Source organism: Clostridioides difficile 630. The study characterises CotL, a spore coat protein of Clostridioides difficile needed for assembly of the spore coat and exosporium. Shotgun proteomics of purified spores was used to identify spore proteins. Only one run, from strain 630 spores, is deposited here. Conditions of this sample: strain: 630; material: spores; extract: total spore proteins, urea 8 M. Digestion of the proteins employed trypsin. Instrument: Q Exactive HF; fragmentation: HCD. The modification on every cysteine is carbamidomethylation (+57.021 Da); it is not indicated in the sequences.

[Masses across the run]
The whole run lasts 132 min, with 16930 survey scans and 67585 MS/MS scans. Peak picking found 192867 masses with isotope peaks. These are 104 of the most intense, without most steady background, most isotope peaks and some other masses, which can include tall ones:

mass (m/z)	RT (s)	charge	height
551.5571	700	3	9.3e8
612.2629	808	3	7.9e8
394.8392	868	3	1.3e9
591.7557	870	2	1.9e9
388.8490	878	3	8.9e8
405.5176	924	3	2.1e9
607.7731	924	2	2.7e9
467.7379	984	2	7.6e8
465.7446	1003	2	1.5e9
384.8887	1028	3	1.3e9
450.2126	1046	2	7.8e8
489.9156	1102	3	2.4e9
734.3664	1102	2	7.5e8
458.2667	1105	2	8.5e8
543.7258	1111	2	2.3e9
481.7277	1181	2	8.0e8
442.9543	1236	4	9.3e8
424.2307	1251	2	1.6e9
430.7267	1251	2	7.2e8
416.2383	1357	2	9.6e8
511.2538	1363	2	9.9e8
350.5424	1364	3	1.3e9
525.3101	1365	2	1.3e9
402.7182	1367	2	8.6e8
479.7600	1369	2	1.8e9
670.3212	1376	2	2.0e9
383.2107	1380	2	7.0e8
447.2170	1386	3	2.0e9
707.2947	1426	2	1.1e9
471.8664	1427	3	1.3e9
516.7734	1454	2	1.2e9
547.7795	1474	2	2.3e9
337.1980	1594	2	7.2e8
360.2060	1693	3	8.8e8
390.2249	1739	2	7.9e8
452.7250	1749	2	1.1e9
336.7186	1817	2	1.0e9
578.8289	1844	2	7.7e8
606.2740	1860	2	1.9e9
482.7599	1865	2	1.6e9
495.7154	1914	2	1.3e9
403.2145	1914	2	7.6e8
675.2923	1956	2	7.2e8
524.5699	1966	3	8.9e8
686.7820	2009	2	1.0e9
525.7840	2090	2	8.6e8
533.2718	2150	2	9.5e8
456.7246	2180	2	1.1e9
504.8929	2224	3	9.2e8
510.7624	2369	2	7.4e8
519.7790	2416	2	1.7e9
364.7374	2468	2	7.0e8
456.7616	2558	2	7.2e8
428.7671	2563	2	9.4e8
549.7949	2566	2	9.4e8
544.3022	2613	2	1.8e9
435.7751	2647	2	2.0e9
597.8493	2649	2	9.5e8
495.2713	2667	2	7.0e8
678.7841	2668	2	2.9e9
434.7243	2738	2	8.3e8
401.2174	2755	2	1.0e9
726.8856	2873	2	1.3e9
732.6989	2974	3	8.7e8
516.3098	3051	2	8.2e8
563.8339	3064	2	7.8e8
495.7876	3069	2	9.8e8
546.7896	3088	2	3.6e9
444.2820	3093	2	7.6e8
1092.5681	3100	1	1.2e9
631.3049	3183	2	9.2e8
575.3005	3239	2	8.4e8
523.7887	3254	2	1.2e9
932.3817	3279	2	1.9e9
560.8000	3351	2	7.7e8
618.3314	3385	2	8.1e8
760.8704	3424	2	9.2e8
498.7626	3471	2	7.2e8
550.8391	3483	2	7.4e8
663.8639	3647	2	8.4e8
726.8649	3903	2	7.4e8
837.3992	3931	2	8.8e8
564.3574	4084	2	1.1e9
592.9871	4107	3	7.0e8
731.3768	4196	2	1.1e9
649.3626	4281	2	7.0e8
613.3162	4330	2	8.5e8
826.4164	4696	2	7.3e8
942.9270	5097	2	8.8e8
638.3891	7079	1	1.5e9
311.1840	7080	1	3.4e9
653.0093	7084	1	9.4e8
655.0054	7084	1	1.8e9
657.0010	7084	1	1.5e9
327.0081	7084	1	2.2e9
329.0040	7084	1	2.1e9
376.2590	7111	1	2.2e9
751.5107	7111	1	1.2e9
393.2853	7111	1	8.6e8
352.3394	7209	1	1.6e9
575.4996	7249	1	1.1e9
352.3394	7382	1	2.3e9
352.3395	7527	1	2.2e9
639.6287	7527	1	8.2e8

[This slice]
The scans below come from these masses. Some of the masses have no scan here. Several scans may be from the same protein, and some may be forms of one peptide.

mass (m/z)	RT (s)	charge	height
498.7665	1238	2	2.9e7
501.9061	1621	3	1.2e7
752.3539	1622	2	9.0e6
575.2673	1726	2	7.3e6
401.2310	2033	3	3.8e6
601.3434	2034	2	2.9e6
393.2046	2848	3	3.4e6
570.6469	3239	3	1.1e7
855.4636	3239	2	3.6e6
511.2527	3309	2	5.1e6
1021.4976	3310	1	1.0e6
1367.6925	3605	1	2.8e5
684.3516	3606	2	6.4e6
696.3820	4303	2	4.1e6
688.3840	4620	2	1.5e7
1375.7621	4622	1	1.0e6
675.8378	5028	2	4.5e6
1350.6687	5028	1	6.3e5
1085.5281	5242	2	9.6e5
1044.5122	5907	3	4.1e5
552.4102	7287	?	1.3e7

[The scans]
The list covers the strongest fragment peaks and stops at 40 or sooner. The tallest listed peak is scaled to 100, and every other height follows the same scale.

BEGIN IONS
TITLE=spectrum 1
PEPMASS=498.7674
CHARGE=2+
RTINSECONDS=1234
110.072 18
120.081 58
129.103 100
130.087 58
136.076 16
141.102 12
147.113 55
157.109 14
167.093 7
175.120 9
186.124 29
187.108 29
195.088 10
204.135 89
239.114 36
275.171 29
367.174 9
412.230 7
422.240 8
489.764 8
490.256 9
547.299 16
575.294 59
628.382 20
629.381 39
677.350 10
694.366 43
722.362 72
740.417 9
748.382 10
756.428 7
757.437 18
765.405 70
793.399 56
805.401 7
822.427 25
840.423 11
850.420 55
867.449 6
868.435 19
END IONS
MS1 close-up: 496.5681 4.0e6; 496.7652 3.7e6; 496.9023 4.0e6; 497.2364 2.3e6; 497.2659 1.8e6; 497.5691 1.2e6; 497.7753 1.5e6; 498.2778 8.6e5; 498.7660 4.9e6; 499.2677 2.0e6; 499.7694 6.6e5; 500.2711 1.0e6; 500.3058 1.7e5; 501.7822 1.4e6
Peak assignments: y1-H2O 129.10, y2 204.14, b6 722.36, a7 765.41, b5 575.29, y1-NH3 130.09, Imm-F 120.08, b7 793.40, y1 147.11, b8 850.42, a6 694.37, y3 275.17, y2-H2O 186.12, y2-NH3 187.11, a8 822.43, a5 547.30, Imm-Y 136.08, y8 840.42, precursor-NH3++ 490.26, precursor-H2O++ 489.76, y4 422.24, b4 412.23
Rank 1: RPTGYFAGK, probability 99%
From: UDP-N-acetylenolpyruvoylglucosamine reductase (murB, Q180P9)

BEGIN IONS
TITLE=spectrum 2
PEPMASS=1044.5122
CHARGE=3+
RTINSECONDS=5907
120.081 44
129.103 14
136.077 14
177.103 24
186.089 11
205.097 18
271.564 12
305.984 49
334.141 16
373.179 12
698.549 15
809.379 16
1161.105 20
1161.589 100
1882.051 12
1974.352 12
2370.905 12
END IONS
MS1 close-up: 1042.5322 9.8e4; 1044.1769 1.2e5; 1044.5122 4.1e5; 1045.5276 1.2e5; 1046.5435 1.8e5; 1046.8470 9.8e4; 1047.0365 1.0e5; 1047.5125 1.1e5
Peak assignments: y24++ 1161.59, Imm-F 120.08, a2 177.10, b2 205.10, b8 809.38, b3 334.14, Imm-Y 136.08, y1-H2O 129.10, internal GGA 186.09
Rank 1: GFEFASGIPGTLGGALAMN[+0.9840]AGAYGGEMKDIVK at M+1, probability 60%; alternatively none of these, probability 40%
From: UDP-N-acetylenolpyruvoylglucosamine reductase (murB, Q180P9), if the peptide is right

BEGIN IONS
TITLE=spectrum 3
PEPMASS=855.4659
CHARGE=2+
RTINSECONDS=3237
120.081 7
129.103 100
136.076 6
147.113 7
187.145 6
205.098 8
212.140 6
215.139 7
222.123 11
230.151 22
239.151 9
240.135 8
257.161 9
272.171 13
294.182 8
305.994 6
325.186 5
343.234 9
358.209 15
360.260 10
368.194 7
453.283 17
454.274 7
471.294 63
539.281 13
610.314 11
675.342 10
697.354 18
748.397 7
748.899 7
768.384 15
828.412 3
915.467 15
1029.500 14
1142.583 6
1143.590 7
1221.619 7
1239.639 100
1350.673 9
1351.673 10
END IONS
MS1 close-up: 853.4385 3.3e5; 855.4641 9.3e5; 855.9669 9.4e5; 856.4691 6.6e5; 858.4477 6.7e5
Peak assignments: y1-H2O 129.10, y12 1239.64, b4 471.29, internal TK 230.15, y7 697.35, b4-H2O 453.28, y9 915.47, y8 768.38, internal TKQ 358.21, y10 1029.50, y5 539.28, y6 610.31, y13-H2O++ 675.34, y13-NH3 iso1 1351.67, y13-NH3 1350.67, b3 343.23, internal KQ 257.16, y2 294.18, b2 215.14, y12-H2O 1221.62, y1 147.11, y14++ iso1 748.90, y14++ 748.40, Imm-F 120.08, b4-NH3 454.27, y11 iso1 1143.59, internal TK-H2O 212.14, a2 187.15, y11 1142.58, internal PLN 325.19
Rank 1: ITKQPLNFASAGSTFK, probability 99%
From: UDP-N-acetylenolpyruvoylglucosamine reductase (murB, Q180P9)

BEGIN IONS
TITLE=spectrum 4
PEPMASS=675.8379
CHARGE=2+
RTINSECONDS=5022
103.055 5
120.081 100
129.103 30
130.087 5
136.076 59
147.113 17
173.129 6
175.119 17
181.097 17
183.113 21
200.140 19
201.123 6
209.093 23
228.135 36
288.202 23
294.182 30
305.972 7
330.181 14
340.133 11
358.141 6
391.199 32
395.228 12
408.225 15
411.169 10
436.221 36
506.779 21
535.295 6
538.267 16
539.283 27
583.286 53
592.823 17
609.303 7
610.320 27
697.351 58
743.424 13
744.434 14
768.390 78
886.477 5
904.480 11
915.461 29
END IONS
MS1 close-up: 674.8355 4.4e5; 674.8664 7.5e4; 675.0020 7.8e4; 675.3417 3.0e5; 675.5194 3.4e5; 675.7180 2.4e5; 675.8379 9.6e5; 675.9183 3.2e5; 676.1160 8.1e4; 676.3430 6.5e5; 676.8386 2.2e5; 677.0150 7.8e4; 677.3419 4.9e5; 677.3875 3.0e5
Against scan 3, the neutral mass is about 359.26 Da lighter. Shared peaks include scan 3's y1, y2, y5, y6, y7, y8 and y9.
Peak assignments: Imm-F 120.08, y8 768.39, y7 697.35, b5 583.29, b4 436.22, internal LN 228.14, y1-H2O 129.10, y2 294.18, y9 915.46, y6 610.32, y5 539.28, b2 209.09, internal LN-CO 200.14, a2 181.10, y1 147.11, a4 408.23, y3 395.23, y1-NH3 130.09
Rank 1: [-17.0265]-QPLNFASAGSTFK, probability 99%
From: UDP-N-acetylenolpyruvoylglucosamine reductase (murB, Q180P9)

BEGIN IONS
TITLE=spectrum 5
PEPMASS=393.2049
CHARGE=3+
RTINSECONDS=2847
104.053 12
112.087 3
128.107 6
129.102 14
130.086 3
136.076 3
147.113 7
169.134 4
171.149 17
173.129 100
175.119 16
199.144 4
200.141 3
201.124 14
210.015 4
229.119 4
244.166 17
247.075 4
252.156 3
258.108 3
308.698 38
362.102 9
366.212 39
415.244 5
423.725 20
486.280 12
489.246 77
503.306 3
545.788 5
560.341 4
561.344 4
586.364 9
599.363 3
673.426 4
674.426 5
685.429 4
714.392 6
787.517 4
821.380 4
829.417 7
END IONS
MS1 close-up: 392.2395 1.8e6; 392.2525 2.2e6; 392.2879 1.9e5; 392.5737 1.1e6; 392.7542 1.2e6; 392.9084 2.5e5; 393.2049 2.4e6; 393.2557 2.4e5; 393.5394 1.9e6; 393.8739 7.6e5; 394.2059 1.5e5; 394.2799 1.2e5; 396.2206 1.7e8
Peak assignments: a2 173.13, y8++ 489.25, y6++ 366.21, y5++ 308.70, y7++ 423.73, y1 175.12, b2 201.12, y4-NH3 486.28, Imm-M 104.05, internal MDD 362.10, y7-NH3 829.42, y6-NH3 714.39, y9++ 545.79, y3-NH3 415.24, internal MD 247.08, internal DL 229.12, Imm-R-NH3 112.09, y4 503.31, y4++ 252.16, y5-NH3 599.36
Rank 1: SLMDDLATRR, probability 99%
From: UDP-N-acetylenolpyruvoylglucosamine reductase (murB, Q180P9)

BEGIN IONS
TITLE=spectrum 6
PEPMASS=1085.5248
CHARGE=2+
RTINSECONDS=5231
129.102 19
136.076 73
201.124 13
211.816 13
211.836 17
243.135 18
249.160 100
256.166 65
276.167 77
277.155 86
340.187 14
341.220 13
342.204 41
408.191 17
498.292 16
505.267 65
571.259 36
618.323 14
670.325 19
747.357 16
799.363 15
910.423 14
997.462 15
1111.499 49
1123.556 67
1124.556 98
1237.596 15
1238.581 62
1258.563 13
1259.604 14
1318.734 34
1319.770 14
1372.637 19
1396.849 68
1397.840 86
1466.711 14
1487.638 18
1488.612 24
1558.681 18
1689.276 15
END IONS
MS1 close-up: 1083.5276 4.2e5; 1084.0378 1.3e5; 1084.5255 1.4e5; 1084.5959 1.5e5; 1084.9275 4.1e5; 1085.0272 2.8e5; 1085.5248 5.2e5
Peak assignments: y2 276.17, Imm-Y 136.08, b3 256.17, y9 1111.50, internal VIE 342.20, a2 129.10, y11 1372.64, y12 1487.64, y13 1558.68, b5 498.29, y6 747.36, y8 997.46, y7 910.42, b12 1259.60, y5 618.32, y10 1258.56
Rank 1: GVVIELADNFNSYEINDTR at M+1, probability 99%
From: UDP-N-acetylenolpyruvoylglucosamine reductase (murB, Q180P9)

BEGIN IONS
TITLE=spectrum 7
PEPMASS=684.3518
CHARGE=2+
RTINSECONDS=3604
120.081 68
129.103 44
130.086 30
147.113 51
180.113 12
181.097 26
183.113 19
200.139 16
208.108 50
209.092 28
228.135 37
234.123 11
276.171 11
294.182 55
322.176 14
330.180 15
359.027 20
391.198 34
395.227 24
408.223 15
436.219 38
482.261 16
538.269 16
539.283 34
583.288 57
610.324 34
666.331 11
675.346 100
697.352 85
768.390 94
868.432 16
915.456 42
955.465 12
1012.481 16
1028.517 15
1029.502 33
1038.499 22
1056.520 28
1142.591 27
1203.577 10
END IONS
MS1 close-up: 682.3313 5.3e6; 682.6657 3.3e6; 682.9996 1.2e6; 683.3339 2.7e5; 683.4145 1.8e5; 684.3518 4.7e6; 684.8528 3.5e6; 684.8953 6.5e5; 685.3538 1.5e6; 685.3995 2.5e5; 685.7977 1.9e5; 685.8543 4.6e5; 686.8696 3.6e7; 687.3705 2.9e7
Against scan 4, this peptide measures about 17.03 Da heavier. Recurring here: scan 4's y1, y2, y3, y5, y6, y7, y8 and y9.
Peak assignments: precursor-H2O++ 675.35, y8 768.39, y7 697.35, Imm-F 120.08, b5-NH3 583.29, y2 294.18, y1 147.11, b2-H2O 208.11, y1-H2O 129.10, y9 915.46, b4-NH3 436.22, internal LN 228.14, y5 539.28, y6 610.32, y10 1029.50, y1-NH3 130.09, b2-NH3 209.09, b11-H2O 1056.52, y11 1142.59, y3 395.23, y10-NH3 1012.48, b9-H2O 868.43, y4 482.26, internal LN-CO 200.14, b3-NH3 322.18, b10-H2O 955.47, y2-H2O 276.17, b12-H2O 1203.58
Rank 1: QPLNFASAGSTFK, probability 99%
From: UDP-N-acetylenolpyruvoylglucosamine reductase (murB, Q180P9)

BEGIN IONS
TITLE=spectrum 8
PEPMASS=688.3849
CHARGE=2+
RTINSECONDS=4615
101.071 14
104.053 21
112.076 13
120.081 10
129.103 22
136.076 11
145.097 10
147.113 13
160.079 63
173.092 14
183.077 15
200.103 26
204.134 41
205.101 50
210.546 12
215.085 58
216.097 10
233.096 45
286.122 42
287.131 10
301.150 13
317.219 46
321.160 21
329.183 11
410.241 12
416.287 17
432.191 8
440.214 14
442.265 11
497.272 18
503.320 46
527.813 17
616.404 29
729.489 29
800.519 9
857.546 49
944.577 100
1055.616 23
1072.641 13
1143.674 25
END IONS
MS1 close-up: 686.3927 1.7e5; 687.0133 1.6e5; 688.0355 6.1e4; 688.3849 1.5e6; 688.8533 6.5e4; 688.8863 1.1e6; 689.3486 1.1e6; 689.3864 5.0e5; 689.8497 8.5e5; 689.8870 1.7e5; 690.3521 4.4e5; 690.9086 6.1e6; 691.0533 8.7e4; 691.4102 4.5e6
Peak assignments: y10 944.58, b2-H2O 215.09, a2 205.10, y9 857.55, y5 503.32, y3 317.22, b2 233.10, b3-H2O 286.12, y2 204.13, y6 616.40, y7 729.49, internal AQ 200.10, y12 1143.67, y11-NH3 1055.62, y1-H2O 129.10, Imm-M 104.05, y11-H2O++ 527.81, y4 416.29, Imm-Q 101.07, internal TA 173.09, y11 1072.64, internal TAQ 301.15, y1 147.11, internal SGAL 329.18, internal TA-CO 145.10, internal QS 216.10, y8 800.52, b4 432.19
Rank 1: MTAQSGALLSVLGK, probability 99%
From: UDP-N-acetylenolpyruvoylglucosamine reductase (murB, Q180P9)

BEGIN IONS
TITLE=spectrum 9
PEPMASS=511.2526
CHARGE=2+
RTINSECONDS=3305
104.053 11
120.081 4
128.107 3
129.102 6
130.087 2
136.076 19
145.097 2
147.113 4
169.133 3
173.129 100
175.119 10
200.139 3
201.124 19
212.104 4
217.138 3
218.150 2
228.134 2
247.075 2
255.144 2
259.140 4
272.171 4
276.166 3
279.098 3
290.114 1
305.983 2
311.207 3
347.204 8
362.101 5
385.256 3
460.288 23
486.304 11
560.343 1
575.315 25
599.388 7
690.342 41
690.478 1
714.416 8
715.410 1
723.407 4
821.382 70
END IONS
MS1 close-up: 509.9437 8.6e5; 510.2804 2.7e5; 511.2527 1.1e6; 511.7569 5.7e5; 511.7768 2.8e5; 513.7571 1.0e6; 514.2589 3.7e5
Compared with scan 5, this peptide measures about 156.10 Da lighter. Recurring here: that scan's b2 and y1. Shifted by that mass: that scan's y4 to 347.20 (y3 here).
Peak assignments: a2 173.13, y7 821.38, y6 690.34, y5 575.32, y4 460.29, b2 201.12, Imm-M 104.05, y1 175.12, y3 347.20, internal MDD 362.10, y2-NH3 259.14, y2 276.17, internal MD 247.08
Rank 1: SLMDDLATR, probability 99%
From: UDP-N-acetylenolpyruvoylglucosamine reductase (murB, Q180P9)
Probable co-eluting peptide: GSYDITLPR (2+), giving y2 272.17, y3 385.26, y4 486.30, y5 599.39, y6 714.42

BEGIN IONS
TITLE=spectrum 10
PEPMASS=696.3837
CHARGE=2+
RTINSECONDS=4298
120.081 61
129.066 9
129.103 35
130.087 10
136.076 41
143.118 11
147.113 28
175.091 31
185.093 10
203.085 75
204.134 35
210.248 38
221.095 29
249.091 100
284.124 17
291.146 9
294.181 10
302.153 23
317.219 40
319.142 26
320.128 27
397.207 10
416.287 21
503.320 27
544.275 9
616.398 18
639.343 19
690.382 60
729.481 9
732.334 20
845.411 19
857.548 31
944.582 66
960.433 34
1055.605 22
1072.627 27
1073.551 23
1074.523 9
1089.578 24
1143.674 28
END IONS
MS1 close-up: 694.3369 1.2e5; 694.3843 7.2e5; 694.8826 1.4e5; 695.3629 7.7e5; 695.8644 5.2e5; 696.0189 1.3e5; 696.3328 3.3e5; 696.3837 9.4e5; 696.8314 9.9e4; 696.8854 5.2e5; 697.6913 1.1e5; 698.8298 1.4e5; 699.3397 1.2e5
Compared with scan 8, this peptide measures about 16.00 Da heavier. The peaks in common include that scan's y4, y5, y6, y7, y9, y10, y11 and y12. Shifted by that mass: that scan's b2 to 249.09.
Peak assignments: b2 249.09, y10 944.58, y3 317.22, y1-H2O 129.10, y2 204.13, y9 857.55, a2 221.10, y12 1143.67, y1 147.11, b3 320.13, y5 503.32, y11 1072.63, y11-NH3 1055.61, y4 416.29, y6 616.40, b2-CH4SO 185.09, y1-NH3 130.09, y7 729.48, internal GA 129.07
Rank 1: M[+15.9949]TAQSGALLSVLGK, probability 99%
From: UDP-N-acetylenolpyruvoylglucosamine reductase (murB, Q180P9)

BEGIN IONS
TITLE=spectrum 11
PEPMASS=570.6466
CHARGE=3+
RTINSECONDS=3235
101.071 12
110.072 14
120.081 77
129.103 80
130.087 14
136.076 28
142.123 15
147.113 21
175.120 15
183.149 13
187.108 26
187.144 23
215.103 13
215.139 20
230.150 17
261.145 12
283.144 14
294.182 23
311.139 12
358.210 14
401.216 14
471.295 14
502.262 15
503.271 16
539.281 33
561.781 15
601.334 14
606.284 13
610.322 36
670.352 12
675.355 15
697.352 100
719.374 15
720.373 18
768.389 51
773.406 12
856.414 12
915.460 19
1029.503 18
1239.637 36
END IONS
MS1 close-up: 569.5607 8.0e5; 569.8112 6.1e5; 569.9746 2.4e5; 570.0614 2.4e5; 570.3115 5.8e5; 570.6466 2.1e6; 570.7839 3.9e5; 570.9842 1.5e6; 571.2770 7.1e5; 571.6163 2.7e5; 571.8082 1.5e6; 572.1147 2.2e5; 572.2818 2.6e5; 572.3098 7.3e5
The same neutral mass as scan 3, at another charge and at about the same time. The peaks in common include scan 3's y2, y5, y6, y7, y8, y9, y10 and y12.
Peak assignments: y7 697.35, y1-H2O 129.10, Imm-F 120.08, y8 768.39, y12 1239.64, y6 610.32, y5 539.28, a2 187.14, y2 294.18, y1 147.11, b2 215.14, y9 915.46, y10 1029.50, internal TK 230.15, internal TKQ 358.21, b4 471.30, y1-NH3 130.09, b15-H2O++ 773.41, Imm-Q 101.07
Rank 1: ITKQPLNFASAGSTFK, probability 99%
From: UDP-N-acetylenolpyruvoylglucosamine reductase (murB, Q180P9)

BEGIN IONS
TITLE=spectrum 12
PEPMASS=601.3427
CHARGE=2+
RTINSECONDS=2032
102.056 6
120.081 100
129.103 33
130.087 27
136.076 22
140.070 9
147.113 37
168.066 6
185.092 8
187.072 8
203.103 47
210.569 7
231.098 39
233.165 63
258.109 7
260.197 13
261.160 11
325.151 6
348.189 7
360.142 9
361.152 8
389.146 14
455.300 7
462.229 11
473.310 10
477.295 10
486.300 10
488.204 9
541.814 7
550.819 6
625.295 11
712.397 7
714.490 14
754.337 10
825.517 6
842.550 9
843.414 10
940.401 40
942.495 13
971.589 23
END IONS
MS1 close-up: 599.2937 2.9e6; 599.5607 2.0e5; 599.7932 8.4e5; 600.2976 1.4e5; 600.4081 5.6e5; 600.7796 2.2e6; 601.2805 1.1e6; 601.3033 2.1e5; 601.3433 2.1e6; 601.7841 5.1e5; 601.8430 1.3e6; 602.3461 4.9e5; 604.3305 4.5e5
Peak assignments: a2 203.10, b2 231.10, y1 147.11, y1-H2O 129.10, y1-NH3 130.09, y8 971.59, y6 714.49, b8 942.50, y2 260.20, y8-H2O++ 477.30, y8++ 486.30, b7 843.41, y4 473.31, b4 488.20, b3 360.14, y7 842.55, internal EQ 258.11, y4-H2O 455.30, y9-H2O++ 541.81, Imm-E 102.06, y7-NH3 825.52, y9++ 550.82
Rank 1: TEEQLKNVLK, probability 99%
From: UDP-N-acetylenolpyruvoylglucosamine reductase (murB, Q180P9)
Probable co-eluting peptide: FLGEEYNNSK (2+), giving b2 261.16, y3 348.19, y4 462.23, y5 625.30, y6 754.34, y8 940.40

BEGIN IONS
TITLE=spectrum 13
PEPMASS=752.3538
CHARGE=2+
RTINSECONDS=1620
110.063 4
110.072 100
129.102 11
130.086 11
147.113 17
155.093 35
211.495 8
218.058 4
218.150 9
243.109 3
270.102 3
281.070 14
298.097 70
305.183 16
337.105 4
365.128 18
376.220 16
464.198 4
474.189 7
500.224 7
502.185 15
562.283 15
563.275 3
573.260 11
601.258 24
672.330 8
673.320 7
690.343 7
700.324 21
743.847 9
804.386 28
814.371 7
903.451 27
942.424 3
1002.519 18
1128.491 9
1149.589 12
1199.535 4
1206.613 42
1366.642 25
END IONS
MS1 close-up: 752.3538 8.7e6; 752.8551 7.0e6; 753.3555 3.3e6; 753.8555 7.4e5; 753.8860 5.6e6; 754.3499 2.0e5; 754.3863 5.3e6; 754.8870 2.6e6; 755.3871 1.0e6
Peak assignments: Imm-H 110.07, b2 298.10, y12 1206.61, y8 804.39, y9 903.45, y13 1366.64, b5 601.26, b6 700.32, y10 1002.52, internal CGF 365.13, y1 147.11, y4 376.22, y3 305.18, b4 502.19, y6 562.28, y11 1149.59, a5 573.26, y1-H2O 129.10, y1-NH3 130.09, y2 218.15, b10 1128.49, precursor-NH3++ 743.85, y7-H2O 672.33, b7 814.37, b9++ 500.22, y7 690.34, y7-NH3 673.32, a4 474.19, internal CGFV 464.20, internal CG 218.06, b3-H2O 337.11, b11 1199.54, b8 942.42, a2 270.10, internal NQ 243.11
Rank 1: HCGFVVNQGEASAK, probability 99%
From: UDP-N-acetylenolpyruvoylglucosamine reductase (murB, Q180P9)

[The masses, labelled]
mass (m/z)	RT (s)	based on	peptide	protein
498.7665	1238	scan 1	RPTGYFAGK	murB
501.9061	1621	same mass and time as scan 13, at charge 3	HCGFVVNQGEASAK	murB
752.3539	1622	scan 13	HCGFVVNQGEASAK	murB
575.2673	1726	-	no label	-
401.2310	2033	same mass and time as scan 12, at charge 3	TEEQLKNVLK	murB
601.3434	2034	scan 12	TEEQLKNVLK	murB
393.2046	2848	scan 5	SLMDDLATRR	murB
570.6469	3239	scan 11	ITKQPLNFASAGSTFK	murB
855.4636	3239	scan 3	ITKQPLNFASAGSTFK	murB
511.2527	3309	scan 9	SLMDDLATR	murB
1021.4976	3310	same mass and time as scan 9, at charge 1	SLMDDLATR	murB
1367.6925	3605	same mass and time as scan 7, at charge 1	QPLNFASAGSTFK	murB
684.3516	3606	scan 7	QPLNFASAGSTFK	murB
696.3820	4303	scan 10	M[+15.9949]TAQSGALLSVLGK	murB
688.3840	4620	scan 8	MTAQSGALLSVLGK	murB
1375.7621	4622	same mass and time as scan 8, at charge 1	MTAQSGALLSVLGK	murB
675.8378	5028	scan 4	[-17.0265]-QPLNFASAGSTFK	murB
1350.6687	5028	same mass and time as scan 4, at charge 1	[-17.0265]-QPLNFASAGSTFK	murB
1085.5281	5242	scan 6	GVVIELADNFNSYEINDTR at M+1	murB
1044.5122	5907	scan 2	GFEFASGIPGTLGGALAMN[+0.9840]AGAYGGEMKDIVK at M+1 (uncertain)	murB, if the peptide is right
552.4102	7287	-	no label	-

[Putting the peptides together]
- Scans 1, 3, 4, 5, 6, 7, 8, 9, 10, 11, 12 and 13: 9 peptides of UDP-N-acetylenolpyruvoylglucosamine reductase (murB, Q180P9). These scans cover residues 45-54, 81-113, 205-239 and 260-273 of its 304 residues. Scan 2 may belong here too.